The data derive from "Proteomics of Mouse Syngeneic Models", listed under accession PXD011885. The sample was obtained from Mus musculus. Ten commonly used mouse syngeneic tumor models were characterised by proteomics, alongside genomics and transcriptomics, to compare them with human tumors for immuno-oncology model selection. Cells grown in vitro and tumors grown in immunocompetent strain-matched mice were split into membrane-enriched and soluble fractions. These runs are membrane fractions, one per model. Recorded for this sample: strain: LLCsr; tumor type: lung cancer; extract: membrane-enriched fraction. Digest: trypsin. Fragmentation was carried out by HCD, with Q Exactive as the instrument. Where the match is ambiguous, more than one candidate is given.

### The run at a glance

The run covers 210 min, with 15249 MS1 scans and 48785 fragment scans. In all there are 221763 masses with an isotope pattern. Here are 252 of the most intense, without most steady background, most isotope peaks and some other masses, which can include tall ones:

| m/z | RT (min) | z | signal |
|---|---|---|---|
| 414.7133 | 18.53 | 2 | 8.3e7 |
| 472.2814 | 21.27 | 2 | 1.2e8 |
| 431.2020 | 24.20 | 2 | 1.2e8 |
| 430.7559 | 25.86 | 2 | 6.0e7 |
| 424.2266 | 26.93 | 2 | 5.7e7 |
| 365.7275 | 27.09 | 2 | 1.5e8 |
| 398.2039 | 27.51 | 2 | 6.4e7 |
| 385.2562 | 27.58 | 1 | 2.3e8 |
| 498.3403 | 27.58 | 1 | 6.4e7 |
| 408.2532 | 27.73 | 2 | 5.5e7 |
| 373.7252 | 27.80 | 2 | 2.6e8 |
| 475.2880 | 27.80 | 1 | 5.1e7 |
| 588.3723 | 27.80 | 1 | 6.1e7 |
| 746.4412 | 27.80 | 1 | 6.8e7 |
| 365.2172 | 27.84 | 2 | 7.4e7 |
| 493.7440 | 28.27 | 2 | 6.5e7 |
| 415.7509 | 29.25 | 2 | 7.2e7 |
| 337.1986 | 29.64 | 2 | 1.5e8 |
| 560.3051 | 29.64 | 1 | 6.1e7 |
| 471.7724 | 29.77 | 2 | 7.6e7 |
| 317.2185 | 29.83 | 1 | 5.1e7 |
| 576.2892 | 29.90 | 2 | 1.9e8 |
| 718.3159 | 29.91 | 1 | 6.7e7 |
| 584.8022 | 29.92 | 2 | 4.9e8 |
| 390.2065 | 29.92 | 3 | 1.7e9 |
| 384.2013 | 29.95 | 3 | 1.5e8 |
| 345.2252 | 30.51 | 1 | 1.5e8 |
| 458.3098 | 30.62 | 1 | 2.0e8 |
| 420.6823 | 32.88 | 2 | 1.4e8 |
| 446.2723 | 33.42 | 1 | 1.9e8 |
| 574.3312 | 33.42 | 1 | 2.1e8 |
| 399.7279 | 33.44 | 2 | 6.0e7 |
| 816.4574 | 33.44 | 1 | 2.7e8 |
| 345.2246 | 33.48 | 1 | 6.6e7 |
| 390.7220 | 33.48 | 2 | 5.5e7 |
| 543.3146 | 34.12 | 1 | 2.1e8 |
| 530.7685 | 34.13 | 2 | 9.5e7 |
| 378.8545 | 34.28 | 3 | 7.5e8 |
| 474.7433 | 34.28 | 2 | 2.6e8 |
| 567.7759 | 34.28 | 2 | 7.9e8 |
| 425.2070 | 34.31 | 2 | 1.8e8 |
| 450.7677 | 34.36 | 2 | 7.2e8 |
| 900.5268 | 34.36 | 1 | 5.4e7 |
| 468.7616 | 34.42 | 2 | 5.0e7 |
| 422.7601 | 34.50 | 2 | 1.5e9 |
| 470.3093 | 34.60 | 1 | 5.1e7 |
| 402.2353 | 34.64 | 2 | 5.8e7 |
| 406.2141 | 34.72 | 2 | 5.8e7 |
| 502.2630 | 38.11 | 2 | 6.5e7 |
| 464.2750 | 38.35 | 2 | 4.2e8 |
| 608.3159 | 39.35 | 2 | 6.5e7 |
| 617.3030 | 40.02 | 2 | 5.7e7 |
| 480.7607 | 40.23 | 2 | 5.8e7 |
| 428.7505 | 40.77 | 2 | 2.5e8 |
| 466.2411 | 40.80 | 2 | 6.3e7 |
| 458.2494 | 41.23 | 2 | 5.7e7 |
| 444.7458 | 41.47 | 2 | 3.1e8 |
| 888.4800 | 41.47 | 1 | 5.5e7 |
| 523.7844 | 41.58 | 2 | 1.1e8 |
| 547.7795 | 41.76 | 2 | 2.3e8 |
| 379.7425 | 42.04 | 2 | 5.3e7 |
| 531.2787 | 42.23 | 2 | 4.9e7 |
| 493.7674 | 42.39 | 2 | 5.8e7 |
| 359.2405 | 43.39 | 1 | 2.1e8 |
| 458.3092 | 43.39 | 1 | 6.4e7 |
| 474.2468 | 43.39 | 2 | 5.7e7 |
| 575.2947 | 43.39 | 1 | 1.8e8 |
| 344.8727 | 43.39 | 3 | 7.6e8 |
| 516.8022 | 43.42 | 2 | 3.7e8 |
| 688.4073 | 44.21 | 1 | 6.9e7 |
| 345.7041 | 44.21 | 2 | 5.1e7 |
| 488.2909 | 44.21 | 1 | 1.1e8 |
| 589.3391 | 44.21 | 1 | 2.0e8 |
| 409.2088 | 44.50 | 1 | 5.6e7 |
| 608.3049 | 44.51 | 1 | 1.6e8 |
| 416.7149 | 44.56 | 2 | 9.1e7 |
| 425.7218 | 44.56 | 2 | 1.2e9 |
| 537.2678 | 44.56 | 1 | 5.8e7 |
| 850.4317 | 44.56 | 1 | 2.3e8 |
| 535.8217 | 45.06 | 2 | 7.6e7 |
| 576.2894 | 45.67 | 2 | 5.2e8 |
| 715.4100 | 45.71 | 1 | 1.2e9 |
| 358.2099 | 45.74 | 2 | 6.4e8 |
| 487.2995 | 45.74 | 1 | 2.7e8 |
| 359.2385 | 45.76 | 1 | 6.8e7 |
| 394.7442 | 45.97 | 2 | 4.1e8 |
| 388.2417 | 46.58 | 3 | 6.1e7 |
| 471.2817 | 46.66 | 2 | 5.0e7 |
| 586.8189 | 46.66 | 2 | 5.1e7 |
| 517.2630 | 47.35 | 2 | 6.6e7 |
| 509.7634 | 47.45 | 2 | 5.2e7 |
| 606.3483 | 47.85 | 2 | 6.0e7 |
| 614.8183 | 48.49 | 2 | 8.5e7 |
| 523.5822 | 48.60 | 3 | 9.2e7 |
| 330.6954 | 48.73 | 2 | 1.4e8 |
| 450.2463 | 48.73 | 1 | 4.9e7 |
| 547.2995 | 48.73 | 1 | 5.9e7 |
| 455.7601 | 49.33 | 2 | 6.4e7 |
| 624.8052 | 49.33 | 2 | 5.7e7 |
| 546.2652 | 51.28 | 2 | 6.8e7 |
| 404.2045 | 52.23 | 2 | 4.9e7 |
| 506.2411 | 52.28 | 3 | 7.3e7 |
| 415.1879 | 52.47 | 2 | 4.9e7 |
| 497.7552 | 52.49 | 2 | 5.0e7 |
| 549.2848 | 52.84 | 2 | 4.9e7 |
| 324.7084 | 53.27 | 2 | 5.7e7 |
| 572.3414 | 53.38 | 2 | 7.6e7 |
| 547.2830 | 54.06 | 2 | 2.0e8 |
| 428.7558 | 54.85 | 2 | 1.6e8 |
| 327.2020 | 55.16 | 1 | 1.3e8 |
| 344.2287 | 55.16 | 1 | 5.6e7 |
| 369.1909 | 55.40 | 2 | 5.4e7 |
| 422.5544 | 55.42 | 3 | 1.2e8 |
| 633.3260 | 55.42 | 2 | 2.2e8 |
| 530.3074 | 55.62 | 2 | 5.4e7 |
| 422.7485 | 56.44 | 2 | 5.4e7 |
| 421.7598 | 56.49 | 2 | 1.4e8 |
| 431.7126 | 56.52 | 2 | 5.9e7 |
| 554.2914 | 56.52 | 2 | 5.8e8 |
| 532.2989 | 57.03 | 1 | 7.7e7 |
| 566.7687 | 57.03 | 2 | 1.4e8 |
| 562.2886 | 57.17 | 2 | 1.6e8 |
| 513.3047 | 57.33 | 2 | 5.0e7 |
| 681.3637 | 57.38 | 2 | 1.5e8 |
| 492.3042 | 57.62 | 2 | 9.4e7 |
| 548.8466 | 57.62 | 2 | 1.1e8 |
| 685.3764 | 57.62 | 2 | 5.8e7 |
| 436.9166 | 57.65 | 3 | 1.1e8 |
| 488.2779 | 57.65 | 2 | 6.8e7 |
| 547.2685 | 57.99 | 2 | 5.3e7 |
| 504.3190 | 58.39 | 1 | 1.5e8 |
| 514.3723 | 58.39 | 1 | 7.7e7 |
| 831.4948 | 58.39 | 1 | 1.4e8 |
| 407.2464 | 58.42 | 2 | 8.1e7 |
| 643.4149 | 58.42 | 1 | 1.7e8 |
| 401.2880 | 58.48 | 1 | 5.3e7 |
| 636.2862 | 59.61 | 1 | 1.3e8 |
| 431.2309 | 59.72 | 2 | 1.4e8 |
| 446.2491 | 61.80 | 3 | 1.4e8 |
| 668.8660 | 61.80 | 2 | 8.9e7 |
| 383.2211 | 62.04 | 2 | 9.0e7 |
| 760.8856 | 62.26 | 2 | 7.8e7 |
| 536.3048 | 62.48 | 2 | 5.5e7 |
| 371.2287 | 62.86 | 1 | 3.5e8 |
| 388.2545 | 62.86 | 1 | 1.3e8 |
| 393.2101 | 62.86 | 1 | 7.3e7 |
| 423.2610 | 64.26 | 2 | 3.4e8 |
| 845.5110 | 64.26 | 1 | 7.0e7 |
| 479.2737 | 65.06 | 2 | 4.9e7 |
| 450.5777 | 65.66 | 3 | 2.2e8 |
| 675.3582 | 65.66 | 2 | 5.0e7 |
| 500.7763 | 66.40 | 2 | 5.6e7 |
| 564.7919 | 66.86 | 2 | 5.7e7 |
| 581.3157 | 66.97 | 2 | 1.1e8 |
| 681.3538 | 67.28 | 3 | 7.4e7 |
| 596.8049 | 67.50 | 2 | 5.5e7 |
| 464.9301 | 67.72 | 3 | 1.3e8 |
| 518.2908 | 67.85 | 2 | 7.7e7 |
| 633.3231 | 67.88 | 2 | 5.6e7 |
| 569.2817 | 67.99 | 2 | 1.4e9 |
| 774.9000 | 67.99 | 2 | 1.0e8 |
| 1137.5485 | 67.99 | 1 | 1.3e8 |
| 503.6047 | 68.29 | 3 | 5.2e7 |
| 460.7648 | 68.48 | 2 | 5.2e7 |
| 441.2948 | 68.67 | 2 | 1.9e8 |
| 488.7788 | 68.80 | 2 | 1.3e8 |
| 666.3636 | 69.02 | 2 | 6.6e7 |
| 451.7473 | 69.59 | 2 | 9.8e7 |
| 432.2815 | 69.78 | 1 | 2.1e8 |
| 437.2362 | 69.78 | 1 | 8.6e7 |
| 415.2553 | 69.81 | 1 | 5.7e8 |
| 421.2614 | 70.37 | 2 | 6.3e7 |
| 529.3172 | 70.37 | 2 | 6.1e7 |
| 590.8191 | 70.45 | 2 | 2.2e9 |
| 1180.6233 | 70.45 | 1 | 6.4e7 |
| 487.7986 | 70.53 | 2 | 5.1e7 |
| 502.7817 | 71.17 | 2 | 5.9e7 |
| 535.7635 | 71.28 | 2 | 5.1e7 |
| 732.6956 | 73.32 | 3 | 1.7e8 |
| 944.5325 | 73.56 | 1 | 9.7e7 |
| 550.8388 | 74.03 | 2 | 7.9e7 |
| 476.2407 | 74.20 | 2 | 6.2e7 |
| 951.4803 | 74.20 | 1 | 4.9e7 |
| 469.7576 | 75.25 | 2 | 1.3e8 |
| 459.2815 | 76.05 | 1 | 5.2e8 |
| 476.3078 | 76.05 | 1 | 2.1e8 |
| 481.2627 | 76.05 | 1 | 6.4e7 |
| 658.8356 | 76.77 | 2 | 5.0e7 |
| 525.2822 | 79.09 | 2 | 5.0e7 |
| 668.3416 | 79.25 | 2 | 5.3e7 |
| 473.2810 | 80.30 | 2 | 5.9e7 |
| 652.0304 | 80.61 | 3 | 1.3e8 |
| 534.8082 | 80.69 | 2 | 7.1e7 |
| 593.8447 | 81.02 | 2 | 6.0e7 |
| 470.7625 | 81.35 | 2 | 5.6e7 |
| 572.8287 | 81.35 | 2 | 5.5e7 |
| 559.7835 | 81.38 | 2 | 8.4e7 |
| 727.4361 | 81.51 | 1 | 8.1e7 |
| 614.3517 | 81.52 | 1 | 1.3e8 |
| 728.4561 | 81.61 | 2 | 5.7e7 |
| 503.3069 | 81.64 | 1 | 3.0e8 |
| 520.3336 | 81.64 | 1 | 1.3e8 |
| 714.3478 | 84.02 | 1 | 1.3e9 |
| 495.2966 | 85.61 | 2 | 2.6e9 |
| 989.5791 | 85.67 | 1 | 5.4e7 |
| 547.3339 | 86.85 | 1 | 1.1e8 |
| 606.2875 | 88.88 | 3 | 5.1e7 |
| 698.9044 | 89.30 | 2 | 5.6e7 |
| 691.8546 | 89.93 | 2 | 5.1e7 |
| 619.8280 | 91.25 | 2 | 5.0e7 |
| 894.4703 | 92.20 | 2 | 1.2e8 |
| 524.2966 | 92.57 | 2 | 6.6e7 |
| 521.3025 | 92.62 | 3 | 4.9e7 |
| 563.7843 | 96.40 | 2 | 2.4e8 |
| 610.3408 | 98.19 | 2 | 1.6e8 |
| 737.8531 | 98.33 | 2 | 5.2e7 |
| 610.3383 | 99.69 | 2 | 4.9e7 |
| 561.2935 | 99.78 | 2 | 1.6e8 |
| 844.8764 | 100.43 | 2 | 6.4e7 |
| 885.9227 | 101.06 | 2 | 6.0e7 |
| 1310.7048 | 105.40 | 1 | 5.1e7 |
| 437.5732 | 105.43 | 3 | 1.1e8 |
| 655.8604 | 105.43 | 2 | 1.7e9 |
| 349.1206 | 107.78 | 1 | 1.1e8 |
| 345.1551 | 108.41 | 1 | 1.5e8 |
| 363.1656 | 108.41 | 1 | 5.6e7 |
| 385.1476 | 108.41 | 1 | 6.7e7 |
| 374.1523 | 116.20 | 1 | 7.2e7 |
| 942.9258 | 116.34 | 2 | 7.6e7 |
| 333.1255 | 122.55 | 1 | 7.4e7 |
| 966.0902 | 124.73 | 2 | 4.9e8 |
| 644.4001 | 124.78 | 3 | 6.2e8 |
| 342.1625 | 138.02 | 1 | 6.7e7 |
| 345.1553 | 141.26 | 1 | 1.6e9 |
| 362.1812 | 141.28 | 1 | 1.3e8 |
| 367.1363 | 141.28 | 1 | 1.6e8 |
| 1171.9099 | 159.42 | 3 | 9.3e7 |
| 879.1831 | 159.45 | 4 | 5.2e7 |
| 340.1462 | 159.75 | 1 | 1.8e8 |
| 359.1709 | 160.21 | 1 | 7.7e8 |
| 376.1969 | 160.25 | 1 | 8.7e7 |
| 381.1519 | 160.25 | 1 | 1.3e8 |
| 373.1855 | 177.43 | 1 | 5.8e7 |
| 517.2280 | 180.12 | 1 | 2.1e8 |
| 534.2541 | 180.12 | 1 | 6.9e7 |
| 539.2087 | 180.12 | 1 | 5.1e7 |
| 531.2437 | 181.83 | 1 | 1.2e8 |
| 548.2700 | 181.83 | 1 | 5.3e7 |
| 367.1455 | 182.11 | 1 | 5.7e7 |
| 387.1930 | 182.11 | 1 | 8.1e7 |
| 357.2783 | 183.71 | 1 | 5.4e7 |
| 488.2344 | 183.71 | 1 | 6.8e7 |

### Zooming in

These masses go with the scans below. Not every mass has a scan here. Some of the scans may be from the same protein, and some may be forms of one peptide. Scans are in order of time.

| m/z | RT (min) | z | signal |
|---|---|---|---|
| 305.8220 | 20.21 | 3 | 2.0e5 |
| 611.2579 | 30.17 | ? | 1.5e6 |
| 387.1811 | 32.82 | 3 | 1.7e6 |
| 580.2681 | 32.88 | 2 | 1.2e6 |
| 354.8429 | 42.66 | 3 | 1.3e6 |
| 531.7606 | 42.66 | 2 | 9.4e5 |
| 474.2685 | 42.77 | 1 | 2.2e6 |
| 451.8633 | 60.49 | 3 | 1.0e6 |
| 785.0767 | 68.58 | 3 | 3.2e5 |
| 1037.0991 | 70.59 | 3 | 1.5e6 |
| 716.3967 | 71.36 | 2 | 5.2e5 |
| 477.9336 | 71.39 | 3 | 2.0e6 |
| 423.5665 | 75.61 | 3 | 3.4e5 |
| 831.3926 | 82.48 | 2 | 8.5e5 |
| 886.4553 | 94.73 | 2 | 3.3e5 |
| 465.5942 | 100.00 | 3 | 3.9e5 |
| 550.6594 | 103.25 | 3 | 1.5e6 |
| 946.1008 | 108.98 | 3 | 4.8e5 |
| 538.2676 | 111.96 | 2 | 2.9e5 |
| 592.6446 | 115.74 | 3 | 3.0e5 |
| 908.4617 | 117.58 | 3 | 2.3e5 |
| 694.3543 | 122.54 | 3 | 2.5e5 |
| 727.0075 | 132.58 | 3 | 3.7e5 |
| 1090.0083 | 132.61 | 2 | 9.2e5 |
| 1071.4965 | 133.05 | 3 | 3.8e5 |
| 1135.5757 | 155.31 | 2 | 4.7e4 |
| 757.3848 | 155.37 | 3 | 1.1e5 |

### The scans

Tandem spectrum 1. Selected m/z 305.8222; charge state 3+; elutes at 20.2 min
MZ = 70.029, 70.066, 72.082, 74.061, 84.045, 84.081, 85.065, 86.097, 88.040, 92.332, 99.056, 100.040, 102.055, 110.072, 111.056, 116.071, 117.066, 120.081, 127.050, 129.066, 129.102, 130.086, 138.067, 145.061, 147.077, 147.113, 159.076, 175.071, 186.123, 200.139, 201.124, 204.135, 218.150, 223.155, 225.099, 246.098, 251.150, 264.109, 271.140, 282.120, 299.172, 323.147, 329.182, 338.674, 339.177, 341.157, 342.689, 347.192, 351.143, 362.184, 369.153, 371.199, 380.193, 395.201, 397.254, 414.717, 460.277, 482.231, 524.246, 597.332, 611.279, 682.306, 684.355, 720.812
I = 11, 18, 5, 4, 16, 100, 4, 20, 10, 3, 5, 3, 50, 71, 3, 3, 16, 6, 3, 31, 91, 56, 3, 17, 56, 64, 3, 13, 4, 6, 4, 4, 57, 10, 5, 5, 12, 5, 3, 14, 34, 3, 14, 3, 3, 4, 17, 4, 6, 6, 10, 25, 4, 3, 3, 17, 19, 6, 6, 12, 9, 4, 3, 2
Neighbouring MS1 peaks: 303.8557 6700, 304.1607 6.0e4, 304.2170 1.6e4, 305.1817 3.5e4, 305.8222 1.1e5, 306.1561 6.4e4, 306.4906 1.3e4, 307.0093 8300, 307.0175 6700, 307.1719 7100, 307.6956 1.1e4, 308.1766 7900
Shortlist: {"SSGSHLEAK": "99%"}
Source protein: Voltage-gated monoatomic cation channel TMEM109 (Tmem109, Q3UBX0)
Ions assigned: {"y1^2": 74.061, "imm. E-H2O": 84.045, "imm. K-NH3": 84.081, "imm. L/I": 86.097, "imm. E": 102.055, "imm. H": 110.072, "internal-SG-CO": 117.066, "internal-SG-H2O": 127.050, "y1-H2O": 129.102, "y1-NH3": 130.086, "internal-SG": 145.061, "a2": 147.077, "y1": 147.113, "b2": 175.071, "y2-H2O": 200.139, "y2-NH3": 201.124, "y2": 218.150, "internal-HL-CO": 223.155, "internal-SH": 225.099, "internal-HL": 251.150, "internal-GSH-H2O": 264.109, "internal-GSH": 282.120, "y5^2": 299.172, "y3-H2O": 329.182, "y6^2": 342.689, "y3": 347.192, "internal-HLE-H2O": 362.184, "internal-SGSH": 369.153, "y7^2": 371.199, "internal-HLE": 380.193, "internal-GSHL": 395.201, "y8^2": 414.717, "y4": 460.277, "y5": 597.332}

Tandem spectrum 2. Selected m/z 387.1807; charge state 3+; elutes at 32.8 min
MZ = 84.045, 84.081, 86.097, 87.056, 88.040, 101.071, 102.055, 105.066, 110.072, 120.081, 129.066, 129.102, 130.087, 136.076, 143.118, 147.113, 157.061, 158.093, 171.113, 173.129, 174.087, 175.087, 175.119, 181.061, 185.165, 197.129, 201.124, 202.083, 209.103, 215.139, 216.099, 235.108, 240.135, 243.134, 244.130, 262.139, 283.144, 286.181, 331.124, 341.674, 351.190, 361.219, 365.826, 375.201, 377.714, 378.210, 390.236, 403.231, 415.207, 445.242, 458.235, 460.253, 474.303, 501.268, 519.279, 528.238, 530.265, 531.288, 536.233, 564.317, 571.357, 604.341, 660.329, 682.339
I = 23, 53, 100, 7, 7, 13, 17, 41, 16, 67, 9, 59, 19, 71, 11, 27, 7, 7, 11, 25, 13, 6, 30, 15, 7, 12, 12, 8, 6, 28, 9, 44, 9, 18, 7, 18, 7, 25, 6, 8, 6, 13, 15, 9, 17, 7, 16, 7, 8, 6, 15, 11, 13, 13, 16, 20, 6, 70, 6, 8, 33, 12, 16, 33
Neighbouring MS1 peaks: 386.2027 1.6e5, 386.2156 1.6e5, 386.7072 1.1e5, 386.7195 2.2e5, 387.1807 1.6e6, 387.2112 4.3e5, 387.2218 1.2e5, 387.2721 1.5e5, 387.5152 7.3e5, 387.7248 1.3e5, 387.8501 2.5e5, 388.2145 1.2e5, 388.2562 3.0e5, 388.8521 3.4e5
Shortlist: {"SQDFYEKDK": "99%"}
Source protein: NADH dehydrogenase [ubiquinone] 1 alpha subcomplex assembly factor 2 (Ndufaf2, Q59J78)
Ions assigned: {"imm. E-H2O": 84.045, "imm. K-NH3": 84.081, "imm. D": 88.040, "imm. Q": 101.071, "imm. E": 102.055, "imm. F": 120.081, "y1-H2O": 129.102, "y1-NH3": 130.087, "imm. Y": 136.076, "y1": 147.113, "b2": 216.099, "y2-H2O": 244.130, "y2": 262.139, "b3": 331.124, "y5^2": 341.674, "y3": 390.236, "y6^2": 415.207, "y4-H2O": 501.268, "y4": 519.279, "y8-NH3^2": 528.238, "internal-YEKD": 536.233, "y5": 682.339}

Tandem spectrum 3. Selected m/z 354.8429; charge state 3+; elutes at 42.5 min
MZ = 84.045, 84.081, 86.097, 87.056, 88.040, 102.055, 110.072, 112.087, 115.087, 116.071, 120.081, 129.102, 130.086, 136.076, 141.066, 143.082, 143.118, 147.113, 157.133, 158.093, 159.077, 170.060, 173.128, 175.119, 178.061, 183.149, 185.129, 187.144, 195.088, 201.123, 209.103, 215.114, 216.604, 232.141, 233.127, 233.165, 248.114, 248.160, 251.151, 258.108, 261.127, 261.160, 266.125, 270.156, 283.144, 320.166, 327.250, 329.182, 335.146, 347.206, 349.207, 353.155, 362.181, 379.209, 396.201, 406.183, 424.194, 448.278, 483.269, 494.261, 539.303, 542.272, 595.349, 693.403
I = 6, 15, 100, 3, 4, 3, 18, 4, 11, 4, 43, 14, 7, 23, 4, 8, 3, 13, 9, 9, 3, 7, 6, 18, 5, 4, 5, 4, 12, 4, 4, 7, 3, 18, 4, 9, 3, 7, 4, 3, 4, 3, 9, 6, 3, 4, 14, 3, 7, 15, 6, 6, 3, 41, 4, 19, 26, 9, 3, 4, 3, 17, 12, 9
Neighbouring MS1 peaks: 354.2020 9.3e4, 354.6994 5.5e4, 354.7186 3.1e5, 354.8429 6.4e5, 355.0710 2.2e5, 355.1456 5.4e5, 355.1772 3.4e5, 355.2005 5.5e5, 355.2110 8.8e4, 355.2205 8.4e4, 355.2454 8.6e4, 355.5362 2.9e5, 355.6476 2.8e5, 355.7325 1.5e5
Shortlist: {"GHASAPYFGR": "99%"}
Source protein: NADH dehydrogenase [ubiquinone] 1 alpha subcomplex assembly factor 2 (Ndufaf2, Q59J78)
Ions assigned: {"imm. H": 110.072, "imm. R-NH3": 112.087, "imm. F": 120.081, "imm. Y": 136.076, "internal-AS-H2O": 141.066, "y1-NH3": 158.093, "internal-AS": 159.077, "y1": 175.119, "b2": 195.088, "internal-HA": 209.103, "y2-NH3": 215.114, "y2": 232.141, "b3-H2O": 248.114, "b6^2": 261.127, "b3": 266.125, "y5^2": 320.166, "b4-H2O": 335.146, "b4": 353.155, "y3-NH3": 362.181, "y3": 379.209, "a5": 396.201, "b5-H2O": 406.183, "b5": 424.194, "y4": 542.272}

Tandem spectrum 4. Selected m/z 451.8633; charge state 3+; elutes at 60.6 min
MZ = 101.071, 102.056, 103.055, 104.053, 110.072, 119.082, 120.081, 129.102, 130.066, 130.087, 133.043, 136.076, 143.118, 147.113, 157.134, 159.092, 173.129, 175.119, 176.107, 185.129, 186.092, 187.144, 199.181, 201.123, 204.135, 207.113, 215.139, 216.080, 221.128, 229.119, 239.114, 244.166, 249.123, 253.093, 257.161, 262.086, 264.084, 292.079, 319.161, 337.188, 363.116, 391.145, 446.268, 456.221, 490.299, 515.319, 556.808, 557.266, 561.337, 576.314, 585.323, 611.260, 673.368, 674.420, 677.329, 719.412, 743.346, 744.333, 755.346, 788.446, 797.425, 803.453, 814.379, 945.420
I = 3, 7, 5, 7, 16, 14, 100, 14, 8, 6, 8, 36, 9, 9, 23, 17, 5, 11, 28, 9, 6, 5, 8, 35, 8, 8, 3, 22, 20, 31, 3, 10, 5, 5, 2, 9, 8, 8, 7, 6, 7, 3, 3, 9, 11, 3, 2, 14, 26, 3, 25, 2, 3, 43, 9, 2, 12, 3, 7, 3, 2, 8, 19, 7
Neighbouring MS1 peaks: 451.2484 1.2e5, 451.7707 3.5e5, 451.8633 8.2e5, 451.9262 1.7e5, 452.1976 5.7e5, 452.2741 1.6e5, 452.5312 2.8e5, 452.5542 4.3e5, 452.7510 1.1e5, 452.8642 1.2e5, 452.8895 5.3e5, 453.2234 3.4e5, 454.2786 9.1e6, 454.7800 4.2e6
Shortlist: {"FTC[+57.0215]MAWTHDGK": "99%"}
Source protein: Prolyl endopeptidase (Prep, Q9QUR6)
Ions assigned: {"imm. M": 104.053, "imm. H": 110.072, "imm. F": 120.081, "y1-H2O": 129.102, "y1-NH3": 130.087, "imm. C(cam)": 133.043, "y1": 147.113, "imm. W": 159.092, "y2": 204.135, "a2": 221.128, "b2": 249.123, "y3": 319.161, "internal-C[+57.0215]MA": 363.116, "b3-H2O": 391.145, "y4": 456.221, "y5": 557.266, "y6": 743.346, "y7": 814.379, "y8": 945.420}

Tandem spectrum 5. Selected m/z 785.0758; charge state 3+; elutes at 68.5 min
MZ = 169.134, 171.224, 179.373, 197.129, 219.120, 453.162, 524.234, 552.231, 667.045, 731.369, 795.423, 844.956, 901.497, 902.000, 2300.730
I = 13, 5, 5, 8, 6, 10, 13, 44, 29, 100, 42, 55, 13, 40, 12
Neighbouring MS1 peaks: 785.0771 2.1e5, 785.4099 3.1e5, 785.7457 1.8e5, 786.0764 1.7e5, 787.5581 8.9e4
Shortlist: {"[-17.0265]-QDEPVIVKPMPGRPNTQNPPR": "90%"}
Source protein: Transport and Golgi organization protein 1 homolog (Mia3, Q8BI84)
Ions assigned: {"internal-PV-CO": 169.134, "internal-PV": 197.129, "b4": 453.162, "a5": 524.234, "b5": 552.231, "y13^2": 731.369, "y14^2": 795.423, "y15^2": 844.956, "y16^2": 901.497}

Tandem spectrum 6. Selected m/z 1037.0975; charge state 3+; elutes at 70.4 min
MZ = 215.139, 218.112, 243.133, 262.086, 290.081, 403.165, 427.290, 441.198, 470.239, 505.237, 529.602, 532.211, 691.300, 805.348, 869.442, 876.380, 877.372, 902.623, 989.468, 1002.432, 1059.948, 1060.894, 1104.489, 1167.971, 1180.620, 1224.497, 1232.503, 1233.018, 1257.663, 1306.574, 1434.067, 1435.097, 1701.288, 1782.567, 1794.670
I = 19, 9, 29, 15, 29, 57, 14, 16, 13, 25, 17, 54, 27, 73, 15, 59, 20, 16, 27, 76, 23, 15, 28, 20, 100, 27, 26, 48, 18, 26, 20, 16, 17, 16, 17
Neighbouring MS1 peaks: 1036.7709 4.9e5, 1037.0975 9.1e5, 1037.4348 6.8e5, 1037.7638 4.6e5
Shortlist: {"LEC[+57.0215]ELESEDPDKGGNESDDLANGETGGDR as its M+1 isotope": "70%", "something unlisted": "30%"}
Source protein: Transport and Golgi organization protein 1 homolog (Mia3, Q8BI84), if the peptide is right
Ions assigned: {"a2": 215.139, "b2": 243.133, "internal-EC[+57.0215]-CO": 262.086, "internal-EC[+57.0215]": 290.081, "b3": 403.165, "y5": 505.237, "b4": 532.211, "y7": 691.300, "y8": 805.348, "y9": 876.380, "y10": 989.468, "y20^2": 1002.432, "y21^2": 1059.948, "y11": 1104.489, "y23^2": 1167.971, "y24^2": 1232.503}

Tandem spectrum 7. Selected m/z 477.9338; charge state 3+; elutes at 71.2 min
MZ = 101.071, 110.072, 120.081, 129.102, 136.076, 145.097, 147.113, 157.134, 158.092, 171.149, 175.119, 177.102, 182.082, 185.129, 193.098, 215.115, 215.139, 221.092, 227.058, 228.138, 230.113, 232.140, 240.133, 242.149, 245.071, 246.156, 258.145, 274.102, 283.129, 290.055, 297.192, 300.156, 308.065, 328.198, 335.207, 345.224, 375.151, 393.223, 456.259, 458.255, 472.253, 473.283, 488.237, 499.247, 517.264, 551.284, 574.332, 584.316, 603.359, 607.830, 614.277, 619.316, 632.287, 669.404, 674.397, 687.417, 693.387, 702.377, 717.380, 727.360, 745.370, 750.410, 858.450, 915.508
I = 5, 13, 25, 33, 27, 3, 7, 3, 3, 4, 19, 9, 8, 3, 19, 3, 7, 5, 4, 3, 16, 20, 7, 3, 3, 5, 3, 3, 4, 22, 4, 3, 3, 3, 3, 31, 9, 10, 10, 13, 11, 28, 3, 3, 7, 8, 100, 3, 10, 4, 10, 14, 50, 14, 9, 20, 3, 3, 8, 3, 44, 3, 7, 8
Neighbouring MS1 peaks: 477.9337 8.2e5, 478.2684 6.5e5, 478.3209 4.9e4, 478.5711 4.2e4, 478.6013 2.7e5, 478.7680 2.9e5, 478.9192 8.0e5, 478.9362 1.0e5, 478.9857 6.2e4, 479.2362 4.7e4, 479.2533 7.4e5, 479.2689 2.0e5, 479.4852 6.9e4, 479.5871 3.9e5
Shortlist: {"KETSADILTQIGR": "99%"}
Source protein: Voltage-gated monoatomic cation channel TMEM109 (Tmem109, Q3UBX0)
Ions assigned: {"imm. Q": 101.071, "y1-NH3": 158.092, "y1": 175.119, "y2-NH3": 215.115, "internal-LT": 215.139, "internal-TQ": 230.113, "y2": 232.140, "b2-H2O": 240.133, "internal-QI": 242.149, "b2": 258.145, "internal-SAD": 274.102, "internal-ADI": 300.156, "y3-NH3": 328.198, "y6-H2O^2": 335.207, "y3": 345.224, "internal-TSAD": 375.151, "y4-NH3": 456.259, "precursor-NH3^3": 472.253, "y4": 473.283, "b5-H2O": 499.247, "b5": 517.264, "y5": 574.332, "b6-H2O": 614.277, "b6": 632.287, "y6-H2O": 669.404, "y6": 687.417, "a7": 717.380, "b7-H2O": 727.360, "b7": 745.370, "b8": 858.450}

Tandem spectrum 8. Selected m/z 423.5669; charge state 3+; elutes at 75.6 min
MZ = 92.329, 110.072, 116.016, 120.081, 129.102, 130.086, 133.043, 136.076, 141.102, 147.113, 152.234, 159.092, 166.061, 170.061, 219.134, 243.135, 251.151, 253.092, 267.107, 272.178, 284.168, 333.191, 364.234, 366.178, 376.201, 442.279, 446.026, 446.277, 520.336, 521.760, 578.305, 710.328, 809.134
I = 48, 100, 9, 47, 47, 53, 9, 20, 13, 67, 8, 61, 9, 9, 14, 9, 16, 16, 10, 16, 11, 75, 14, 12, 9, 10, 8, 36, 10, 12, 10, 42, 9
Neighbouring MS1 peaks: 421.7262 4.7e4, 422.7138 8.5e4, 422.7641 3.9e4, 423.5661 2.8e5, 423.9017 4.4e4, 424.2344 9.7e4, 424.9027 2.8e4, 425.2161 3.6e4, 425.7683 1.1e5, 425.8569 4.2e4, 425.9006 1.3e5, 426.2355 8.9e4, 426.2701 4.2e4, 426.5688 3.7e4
Shortlist: {"LIHEGC[+57.0215]LLWK": "99%"}
Source protein: Rho guanine nucleotide exchange factor 2 (Arhgef2, Q60875)
Ions assigned: {"imm. H": 110.072, "y1-H2O": 129.102, "y1-NH3": 130.086, "imm. C(cam)": 133.043, "y1": 147.113, "imm. W": 159.092, "internal-IH": 251.151, "internal-HE": 267.107, "y2": 333.191, "b3": 364.234, "y3": 446.277, "y8^2": 521.760, "y9^2": 578.305, "b6": 710.328}

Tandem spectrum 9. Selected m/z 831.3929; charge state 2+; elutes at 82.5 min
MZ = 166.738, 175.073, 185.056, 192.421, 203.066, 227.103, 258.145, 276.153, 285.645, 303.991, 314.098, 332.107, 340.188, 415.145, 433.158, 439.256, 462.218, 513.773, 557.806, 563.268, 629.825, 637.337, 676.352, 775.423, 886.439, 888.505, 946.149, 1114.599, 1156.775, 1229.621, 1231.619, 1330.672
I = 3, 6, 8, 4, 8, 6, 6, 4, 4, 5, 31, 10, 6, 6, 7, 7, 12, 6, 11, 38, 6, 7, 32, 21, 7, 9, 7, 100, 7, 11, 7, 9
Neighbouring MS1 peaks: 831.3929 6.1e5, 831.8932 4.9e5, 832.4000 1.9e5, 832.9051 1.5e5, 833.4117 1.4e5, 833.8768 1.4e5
Shortlist: {"DSETDPELVITGEEK": "99%"}
Source protein: Transport and Golgi organization protein 1 homolog (Mia3, Q8BI84)
Ions assigned: {"a2": 175.073, "b2-H2O": 185.056, "b2": 203.066, "internal-PE": 227.103, "y2-H2O": 258.145, "y2": 276.153, "b3-H2O": 314.098, "b3": 332.107, "internal-PEL": 340.188, "b4-H2O": 415.145, "b4": 433.158, "internal-PELV": 439.256, "y4": 462.218, "y10^2": 557.806, "y5": 563.268, "y6": 676.352, "y7": 775.423, "y8": 888.505, "y10": 1114.599, "y11": 1229.621, "y12": 1330.672}

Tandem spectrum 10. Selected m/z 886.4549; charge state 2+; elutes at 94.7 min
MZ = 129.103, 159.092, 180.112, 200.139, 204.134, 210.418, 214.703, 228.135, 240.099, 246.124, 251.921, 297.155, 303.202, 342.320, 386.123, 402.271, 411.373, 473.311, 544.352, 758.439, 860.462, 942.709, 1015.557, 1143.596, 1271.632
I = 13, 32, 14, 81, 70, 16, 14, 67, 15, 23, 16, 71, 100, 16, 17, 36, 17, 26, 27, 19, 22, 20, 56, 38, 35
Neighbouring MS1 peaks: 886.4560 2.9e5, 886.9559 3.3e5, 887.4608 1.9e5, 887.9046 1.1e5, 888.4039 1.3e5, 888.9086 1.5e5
Shortlist: {"NLSWQQEQDVAAVVGK": "99%"}
Source protein: Transport and Golgi organization protein 1 homolog (Mia3, Q8BI84)
Ions assigned: {"y1-H2O": 129.103, "imm. W": 159.092, "a2": 200.139, "y2": 204.134, "b2": 228.135, "b3-H2O": 297.155, "y3": 303.202, "y4": 402.271, "y5": 473.311, "y6": 544.352, "y8": 758.439, "y10": 1015.557, "y11": 1143.596}

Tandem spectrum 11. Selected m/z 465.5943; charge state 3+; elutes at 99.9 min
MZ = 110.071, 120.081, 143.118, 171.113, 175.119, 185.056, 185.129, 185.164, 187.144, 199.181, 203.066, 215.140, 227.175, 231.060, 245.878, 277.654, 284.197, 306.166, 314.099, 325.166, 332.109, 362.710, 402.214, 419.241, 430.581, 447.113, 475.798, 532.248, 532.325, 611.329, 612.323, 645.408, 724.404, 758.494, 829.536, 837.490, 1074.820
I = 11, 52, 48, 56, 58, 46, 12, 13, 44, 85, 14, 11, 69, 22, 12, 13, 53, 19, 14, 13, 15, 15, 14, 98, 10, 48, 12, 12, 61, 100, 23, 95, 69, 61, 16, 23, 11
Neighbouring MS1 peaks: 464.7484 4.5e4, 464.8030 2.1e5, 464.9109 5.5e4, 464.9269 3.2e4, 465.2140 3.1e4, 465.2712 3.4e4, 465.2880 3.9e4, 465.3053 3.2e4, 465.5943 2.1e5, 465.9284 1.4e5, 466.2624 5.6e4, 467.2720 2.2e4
Shortlist: {"DDTLLLIGHLER": "99%"}
Source protein: MKIAA0225 protein (Nup205, Q6ZQG1)
Ions assigned: {"imm. H": 110.071, "y1": 175.119, "a2": 203.066, "b2": 231.060, "y4^2": 277.654, "y5^2": 306.166, "b3-H2O": 314.099, "b3": 332.109, "y6^2": 362.710, "y8^2": 475.798, "y9^2": 532.325, "y5": 611.329, "y6": 724.404, "y7": 837.490}
Likely also present: VAIIIPFR/2 at m/z 464.80, with b2 171.113, b3 284.197, y3 419.241, y5 645.408, y6 758.494

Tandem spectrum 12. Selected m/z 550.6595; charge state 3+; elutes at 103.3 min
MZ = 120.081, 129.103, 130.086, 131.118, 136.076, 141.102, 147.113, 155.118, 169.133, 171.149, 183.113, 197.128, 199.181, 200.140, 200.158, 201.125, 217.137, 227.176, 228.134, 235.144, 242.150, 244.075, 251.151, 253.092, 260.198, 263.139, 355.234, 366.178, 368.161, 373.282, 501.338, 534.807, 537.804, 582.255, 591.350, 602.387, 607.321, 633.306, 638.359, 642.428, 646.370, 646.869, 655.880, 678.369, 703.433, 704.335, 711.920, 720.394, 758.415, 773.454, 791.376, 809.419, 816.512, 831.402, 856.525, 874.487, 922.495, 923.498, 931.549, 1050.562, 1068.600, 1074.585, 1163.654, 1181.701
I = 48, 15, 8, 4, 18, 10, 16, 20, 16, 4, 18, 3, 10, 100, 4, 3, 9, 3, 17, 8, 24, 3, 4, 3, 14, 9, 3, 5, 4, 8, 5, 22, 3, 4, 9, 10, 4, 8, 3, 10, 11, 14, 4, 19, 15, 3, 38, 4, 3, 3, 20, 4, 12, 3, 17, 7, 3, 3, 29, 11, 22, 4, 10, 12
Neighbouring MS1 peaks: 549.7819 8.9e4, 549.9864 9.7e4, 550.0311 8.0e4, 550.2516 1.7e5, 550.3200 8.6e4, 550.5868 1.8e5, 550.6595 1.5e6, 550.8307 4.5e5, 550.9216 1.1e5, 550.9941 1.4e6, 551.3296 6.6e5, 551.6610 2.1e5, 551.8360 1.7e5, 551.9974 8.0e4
Shortlist: {"NILQLHDLTTGALLK": "99%"}
Source protein: Prolyl endopeptidase (Prep, Q9QUR6)
Ions assigned: {"y1-H2O": 129.103, "y1-NH3": 130.086, "y1": 147.113, "internal-IL-CO": 199.181, "a2": 200.140, "internal-IL": 227.176, "b2": 228.134, "internal-LQ": 242.150, "internal-LH": 251.151, "internal-HD": 253.092, "y2": 260.198, "internal-ILQ": 355.234, "internal-LHD": 366.178, "y3": 373.282, "y5": 501.338, "y10^2": 534.807, "y11^2": 591.350, "y6": 602.387, "y12-H2O^2": 646.370, "y12-NH3^2": 646.869, "y7": 703.433, "y13^2": 711.920, "y8": 816.512, "y9": 931.549, "y10": 1068.600, "y11": 1181.701}

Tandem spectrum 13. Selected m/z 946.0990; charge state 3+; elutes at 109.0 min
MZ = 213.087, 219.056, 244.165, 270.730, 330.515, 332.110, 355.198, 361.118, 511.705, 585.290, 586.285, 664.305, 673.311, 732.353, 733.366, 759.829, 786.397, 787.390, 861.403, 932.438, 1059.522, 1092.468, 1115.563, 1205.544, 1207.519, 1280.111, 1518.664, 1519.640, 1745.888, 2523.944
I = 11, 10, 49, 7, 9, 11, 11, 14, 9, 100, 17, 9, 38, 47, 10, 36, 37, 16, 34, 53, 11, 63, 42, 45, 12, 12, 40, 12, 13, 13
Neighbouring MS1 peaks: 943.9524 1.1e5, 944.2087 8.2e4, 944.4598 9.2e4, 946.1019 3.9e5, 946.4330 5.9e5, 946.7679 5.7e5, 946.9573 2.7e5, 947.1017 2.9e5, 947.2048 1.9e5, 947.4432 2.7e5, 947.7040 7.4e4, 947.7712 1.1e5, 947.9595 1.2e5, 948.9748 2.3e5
Shortlist: {"LC[+57.0215]YHVLGTDQSEDILC[+57.0215]AEFPDEPK": "90%"}
Source protein: Prolyl endopeptidase (Prep, Q9QUR6)
Ions assigned: {"internal-PD": 213.087, "y2": 244.165, "internal-SED": 332.110, "y3-H2O": 355.198, "internal-C[+57.0215]AE": 361.118, "y5": 585.290, "b5": 673.311, "y6": 732.353, "b13^2": 759.829, "b6": 786.397, "y7": 861.403, "y8": 932.438, "y9": 1092.468, "y10": 1205.544, "b13": 1518.664}

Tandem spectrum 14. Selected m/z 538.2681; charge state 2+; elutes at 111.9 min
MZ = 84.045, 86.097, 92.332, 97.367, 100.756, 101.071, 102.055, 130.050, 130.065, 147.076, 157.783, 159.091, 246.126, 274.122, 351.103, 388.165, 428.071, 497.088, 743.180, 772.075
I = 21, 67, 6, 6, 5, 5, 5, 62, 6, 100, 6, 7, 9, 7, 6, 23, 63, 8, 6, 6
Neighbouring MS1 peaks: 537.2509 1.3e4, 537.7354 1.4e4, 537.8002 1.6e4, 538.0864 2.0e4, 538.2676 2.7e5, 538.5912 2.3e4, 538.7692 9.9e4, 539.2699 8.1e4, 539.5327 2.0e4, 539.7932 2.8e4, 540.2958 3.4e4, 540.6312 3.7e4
Shortlist: {"C[+57.0215]LNIEWIQ": "90%"}
Source protein: Prolyl endopeptidase (Prep, Q9QUR6)
Ions assigned: {"imm. E-H2O": 84.045, "imm. L/I": 86.097, "imm. Q": 101.071, "imm. E": 102.055, "y1-NH3": 130.050, "y1": 147.076, "imm. W": 159.091, "a2": 246.126, "b2": 274.122, "b3": 388.165}

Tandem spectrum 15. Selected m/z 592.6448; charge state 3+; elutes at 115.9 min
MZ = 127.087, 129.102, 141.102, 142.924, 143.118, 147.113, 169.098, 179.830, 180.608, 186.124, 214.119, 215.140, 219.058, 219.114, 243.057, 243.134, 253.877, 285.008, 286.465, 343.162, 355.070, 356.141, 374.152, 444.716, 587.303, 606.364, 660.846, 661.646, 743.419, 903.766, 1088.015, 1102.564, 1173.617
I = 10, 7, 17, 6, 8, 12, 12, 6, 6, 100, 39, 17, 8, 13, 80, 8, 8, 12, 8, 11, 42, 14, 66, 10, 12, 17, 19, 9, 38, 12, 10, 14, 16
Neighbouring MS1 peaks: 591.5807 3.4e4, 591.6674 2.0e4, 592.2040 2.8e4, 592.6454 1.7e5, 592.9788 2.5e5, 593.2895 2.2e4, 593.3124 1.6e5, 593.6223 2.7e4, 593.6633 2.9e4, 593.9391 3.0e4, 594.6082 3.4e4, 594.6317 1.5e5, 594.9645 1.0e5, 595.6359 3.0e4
Shortlist: {"NVELFAEMVHFQALK": "99%"}
Source protein: Rho guanine nucleotide exchange factor 2 (Arhgef2, Q60875)
Ions assigned: {"y1-H2O": 129.102, "y1": 147.113, "a2": 186.124, "b2": 214.119, "internal-EL-CO": 215.140, "internal-FA": 219.114, "internal-EL": 243.134, "b3": 343.162, "y10^2": 587.303, "y5": 606.364, "y11^2": 660.846, "y6": 743.419, "y9": 1102.564, "y10": 1173.617}

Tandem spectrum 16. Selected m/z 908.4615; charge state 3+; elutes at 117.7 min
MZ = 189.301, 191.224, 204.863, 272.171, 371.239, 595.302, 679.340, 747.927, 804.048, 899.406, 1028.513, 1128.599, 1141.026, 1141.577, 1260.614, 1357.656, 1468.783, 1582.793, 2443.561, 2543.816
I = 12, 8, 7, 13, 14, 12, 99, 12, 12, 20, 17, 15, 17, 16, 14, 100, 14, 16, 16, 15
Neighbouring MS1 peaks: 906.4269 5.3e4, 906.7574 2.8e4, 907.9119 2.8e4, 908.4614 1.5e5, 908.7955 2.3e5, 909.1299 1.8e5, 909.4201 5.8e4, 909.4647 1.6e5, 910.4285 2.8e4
Shortlist: {"GTNHLLFNMLPGAPPDYNTALDVPR": "90%"}
Source protein: Exostosin-2 (Ext2, P70428)
Ions assigned: {"y2": 272.171, "y3": 371.239, "y12^2": 679.340, "b9": 1028.513, "b10": 1141.577, "y11": 1260.614, "y12": 1357.656, "y15": 1582.793}

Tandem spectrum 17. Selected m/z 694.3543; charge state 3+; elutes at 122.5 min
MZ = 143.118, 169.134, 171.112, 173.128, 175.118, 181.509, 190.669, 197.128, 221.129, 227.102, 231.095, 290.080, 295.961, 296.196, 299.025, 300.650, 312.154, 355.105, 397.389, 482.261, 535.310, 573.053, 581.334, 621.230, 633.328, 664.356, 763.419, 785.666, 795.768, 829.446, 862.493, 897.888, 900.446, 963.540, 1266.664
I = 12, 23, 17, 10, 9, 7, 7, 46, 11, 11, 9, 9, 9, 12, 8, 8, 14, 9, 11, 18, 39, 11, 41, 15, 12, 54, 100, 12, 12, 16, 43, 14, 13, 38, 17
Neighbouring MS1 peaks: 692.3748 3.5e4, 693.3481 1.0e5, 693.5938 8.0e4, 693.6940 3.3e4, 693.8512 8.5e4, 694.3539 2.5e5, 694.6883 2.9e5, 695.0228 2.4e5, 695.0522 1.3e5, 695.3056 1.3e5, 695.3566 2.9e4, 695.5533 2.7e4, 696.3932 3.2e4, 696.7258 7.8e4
Shortlist: {"VADPVVTFC[+57.0215]ETVVETSSLK": "99%"}
Source protein: 116 kDa U5 small nuclear ribonucleoprotein component (Eftud2, O08810)
Ions assigned: {"a2": 143.118, "internal-PV-CO": 169.134, "b2": 171.112, "internal-PV": 197.128, "internal-C[+57.0215]E": 290.080, "internal-PVV": 296.196, "internal-DPV": 312.154, "b5": 482.261, "y5": 535.310, "b6": 581.334, "y6": 664.356, "y7": 763.419, "b8": 829.446, "y8": 862.493, "y9": 963.540}

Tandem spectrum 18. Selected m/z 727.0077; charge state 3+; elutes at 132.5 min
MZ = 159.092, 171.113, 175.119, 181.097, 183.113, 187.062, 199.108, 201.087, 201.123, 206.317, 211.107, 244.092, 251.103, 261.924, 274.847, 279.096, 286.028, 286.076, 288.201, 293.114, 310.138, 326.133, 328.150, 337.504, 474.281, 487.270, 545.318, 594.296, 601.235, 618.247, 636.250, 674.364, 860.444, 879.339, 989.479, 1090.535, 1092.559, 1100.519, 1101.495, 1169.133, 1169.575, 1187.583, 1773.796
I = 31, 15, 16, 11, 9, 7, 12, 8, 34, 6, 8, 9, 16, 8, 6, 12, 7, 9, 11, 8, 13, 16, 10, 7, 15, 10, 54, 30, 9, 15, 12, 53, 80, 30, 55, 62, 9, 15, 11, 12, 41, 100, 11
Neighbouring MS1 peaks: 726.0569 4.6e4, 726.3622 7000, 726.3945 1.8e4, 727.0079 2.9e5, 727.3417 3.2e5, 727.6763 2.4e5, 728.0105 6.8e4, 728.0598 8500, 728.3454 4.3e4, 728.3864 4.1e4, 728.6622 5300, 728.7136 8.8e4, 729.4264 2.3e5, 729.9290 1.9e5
Shortlist: {"EVDYEAGDIPTEWEAWIR": "99%"}
Source protein: NADH dehydrogenase [ubiquinone] 1 alpha subcomplex assembly factor 2 (Ndufaf2, Q59J78)
Ions assigned: {"imm. W": 159.092, "internal-PT-CO": 171.113, "y1": 175.119, "internal-PT-H2O": 181.097, "internal-PT": 199.108, "internal-EA": 201.087, "a2": 201.123, "b2-H2O": 211.107, "internal-AGD": 244.092, "internal-DY-CO": 251.103, "internal-DY": 279.096, "y2": 288.201, "internal-YE": 293.114, "internal-PTE-H2O": 310.138, "b3-H2O": 326.133, "internal-PTE": 328.150, "y3": 474.281, "y4": 545.318, "y9^2": 594.296, "b5-H2O": 618.247, "b5": 636.250, "y5": 674.364, "y6": 860.444, "b8": 879.339, "y7": 989.479, "y8": 1090.535, "y9-H2O": 1169.575, "y9": 1187.583}

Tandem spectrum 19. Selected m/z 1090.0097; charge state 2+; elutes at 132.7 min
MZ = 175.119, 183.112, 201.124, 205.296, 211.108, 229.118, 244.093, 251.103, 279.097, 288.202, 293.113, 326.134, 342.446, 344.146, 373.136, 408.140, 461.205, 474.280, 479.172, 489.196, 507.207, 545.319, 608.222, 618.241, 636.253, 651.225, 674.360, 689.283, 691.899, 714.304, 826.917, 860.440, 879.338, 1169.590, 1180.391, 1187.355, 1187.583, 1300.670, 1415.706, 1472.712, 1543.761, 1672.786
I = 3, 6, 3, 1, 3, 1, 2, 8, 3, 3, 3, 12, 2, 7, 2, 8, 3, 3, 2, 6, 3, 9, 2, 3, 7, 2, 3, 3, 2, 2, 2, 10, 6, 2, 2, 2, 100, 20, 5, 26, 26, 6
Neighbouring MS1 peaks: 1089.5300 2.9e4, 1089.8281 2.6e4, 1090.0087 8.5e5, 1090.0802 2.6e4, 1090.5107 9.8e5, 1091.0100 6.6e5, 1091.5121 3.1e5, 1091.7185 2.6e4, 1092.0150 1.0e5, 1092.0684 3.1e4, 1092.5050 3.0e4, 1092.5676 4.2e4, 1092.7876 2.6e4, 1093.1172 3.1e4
The same neutral mass as scan 18, in a different charge state and at about the same time. Recurring here: that scan's b8, y1, y2, y3, y4, y5, y6 and y9.
Shortlist: {"EVDYEAGDIPTEWEAWIR": "99%"}
Source protein: NADH dehydrogenase [ubiquinone] 1 alpha subcomplex assembly factor 2 (Ndufaf2, Q59J78)
Ions assigned: {"y1": 175.119, "a2": 201.124, "b2-H2O": 211.108, "b2": 229.118, "internal-AGD": 244.093, "internal-DY-CO": 251.103, "internal-DY": 279.097, "y2": 288.202, "internal-YE": 293.113, "b3-H2O": 326.134, "b3": 344.146, "internal-EAGD": 373.136, "internal-DYE": 408.140, "y3": 474.280, "b4-H2O": 489.196, "b4": 507.207, "y4": 545.319, "b5-H2O": 618.241, "b5": 636.253, "y5": 674.360, "b6-H2O": 689.283, "y6": 860.440, "b8": 879.338, "y9-H2O": 1169.590, "y9": 1187.583, "y10": 1300.670, "y11": 1415.706, "y12": 1472.712, "y13": 1543.761, "y14": 1672.786}

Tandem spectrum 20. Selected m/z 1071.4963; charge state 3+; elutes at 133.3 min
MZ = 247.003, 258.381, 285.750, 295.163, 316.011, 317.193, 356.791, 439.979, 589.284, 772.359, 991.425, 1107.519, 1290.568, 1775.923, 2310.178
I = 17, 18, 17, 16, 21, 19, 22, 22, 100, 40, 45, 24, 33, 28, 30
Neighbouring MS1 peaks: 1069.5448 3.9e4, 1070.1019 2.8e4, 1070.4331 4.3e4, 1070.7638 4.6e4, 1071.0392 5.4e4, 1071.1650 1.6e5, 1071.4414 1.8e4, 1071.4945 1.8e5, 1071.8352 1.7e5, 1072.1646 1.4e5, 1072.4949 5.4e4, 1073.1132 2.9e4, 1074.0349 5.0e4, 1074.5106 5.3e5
Shortlist: {"DNPEEELVNTLGLEDPGVGEISEGEPEDTK as its M+1 isotope": "55%", "something unlisted": "45%"}
Source protein: Transport and Golgi organization protein 1 homolog (Mia3, Q8BI84), if the peptide is right
Ions assigned: {"y5": 589.284, "y15^2": 772.359, "y9": 991.425, "y12": 1290.568}

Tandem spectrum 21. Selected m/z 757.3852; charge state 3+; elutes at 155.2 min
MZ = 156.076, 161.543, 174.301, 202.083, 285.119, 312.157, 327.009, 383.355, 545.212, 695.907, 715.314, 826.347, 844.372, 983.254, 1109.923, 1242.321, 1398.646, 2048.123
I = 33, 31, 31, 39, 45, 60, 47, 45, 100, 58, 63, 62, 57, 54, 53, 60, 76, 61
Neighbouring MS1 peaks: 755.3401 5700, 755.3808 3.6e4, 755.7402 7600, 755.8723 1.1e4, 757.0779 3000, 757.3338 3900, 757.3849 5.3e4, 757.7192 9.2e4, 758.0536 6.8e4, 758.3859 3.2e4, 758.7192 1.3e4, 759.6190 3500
Shortlist: {"NSTIVFPLPVDMLQGIMGSNH": "90%"}
Source protein: Stomatin (Stom, P54116)
Ions assigned: {"y1": 156.076, "b2": 202.083, "b3-H2O": 285.119, "internal-PVD": 312.157, "y5": 545.212, "y7": 715.314, "y8-NH3": 826.347, "y13": 1398.646}

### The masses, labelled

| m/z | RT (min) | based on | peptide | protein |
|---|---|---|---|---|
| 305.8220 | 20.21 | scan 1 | SSGSHLEAK | Tmem109 |
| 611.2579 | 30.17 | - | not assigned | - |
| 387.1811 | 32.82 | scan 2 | SQDFYEKDK | Ndufaf2 |
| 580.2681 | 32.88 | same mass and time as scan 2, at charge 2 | SQDFYEKDK | Ndufaf2 |
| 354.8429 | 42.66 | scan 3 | GHASAPYFGR | Ndufaf2 |
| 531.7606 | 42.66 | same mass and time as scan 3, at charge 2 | GHASAPYFGR | Ndufaf2 |
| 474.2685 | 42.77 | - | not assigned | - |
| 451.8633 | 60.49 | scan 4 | FTC[+57.0215]MAWTHDGK | Prep |
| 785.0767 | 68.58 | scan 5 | [-17.0265]-QDEPVIVKPMPGRPNTQNPPR | Mia3 |
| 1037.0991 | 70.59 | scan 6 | LEC[+57.0215]ELESEDPDKGGNESDDLANGETGGDR as its M+1 isotope (uncertain) | Mia3, if the peptide is right |
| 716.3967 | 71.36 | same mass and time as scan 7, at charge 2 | KETSADILTQIGR | Tmem109 |
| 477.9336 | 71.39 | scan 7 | KETSADILTQIGR | Tmem109 |
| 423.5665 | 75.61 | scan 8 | LIHEGC[+57.0215]LLWK | Arhgef2 |
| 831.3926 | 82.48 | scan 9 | DSETDPELVITGEEK | Mia3 |
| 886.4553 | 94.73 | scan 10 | NLSWQQEQDVAAVVGK | Mia3 |
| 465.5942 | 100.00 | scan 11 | DDTLLLIGHLER | Nup205 |
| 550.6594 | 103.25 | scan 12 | NILQLHDLTTGALLK | Prep |
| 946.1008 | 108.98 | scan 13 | LC[+57.0215]YHVLGTDQSEDILC[+57.0215]AEFPDEPK | Prep |
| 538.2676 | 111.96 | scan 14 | C[+57.0215]LNIEWIQ | Prep |
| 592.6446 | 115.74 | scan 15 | NVELFAEMVHFQALK | Arhgef2 |
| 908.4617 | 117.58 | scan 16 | GTNHLLFNMLPGAPPDYNTALDVPR | Ext2 |
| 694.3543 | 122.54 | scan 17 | VADPVVTFC[+57.0215]ETVVETSSLK | Eftud2 |
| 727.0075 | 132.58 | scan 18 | EVDYEAGDIPTEWEAWIR | Ndufaf2 |
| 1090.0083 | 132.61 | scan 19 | EVDYEAGDIPTEWEAWIR | Ndufaf2 |
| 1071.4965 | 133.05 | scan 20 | DNPEEELVNTLGLEDPGVGEISEGEPEDTK as its M+1 isotope (uncertain) | Mia3, if the peptide is right |
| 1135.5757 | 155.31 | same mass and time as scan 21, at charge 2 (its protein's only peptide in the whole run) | NSTIVFPLPVDMLQGIMGSNH | Stom (rests on one peptide) |
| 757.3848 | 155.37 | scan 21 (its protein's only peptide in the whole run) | NSTIVFPLPVDMLQGIMGSNH | Stom (rests on one peptide) |

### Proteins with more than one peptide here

- Scans 1 and 7: 2 peptides of Voltage-gated monoatomic cation channel TMEM109 (Tmem109, Q3UBX0). These scans cover residues 47-59 and 207-215 of its 243 residues.
- Scans 2, 3, 18 and 19: 3 peptides of NADH dehydrogenase [ubiquinone] 1 alpha subcomplex assembly factor 2 (Ndufaf2, Q59J78). These scans cover residues 59-76, 102-110 and 130-139 of its 168 residues.
- Scans 4, 12, 13 and 14: 4 peptides of Prolyl endopeptidase (Prep, Q9QUR6). These scans cover residues 173-183, 210-233, 359-373 and 703-710 of its 710 residues.
- Scans 5, 9 and 10: 3 peptides of Transport and Golgi organization protein 1 homolog (Mia3, Q8BI84). These scans cover residues 440-454, 631-646 and 1664-1684 of its 1930 residues. Scans 6 and 20 may belong here too.
- Scans 8 and 15: 2 peptides of Rho guanine nucleotide exchange factor 2 (Arhgef2, Q60875). These scans cover residues 474-483 and 612-626 of its 985 residues.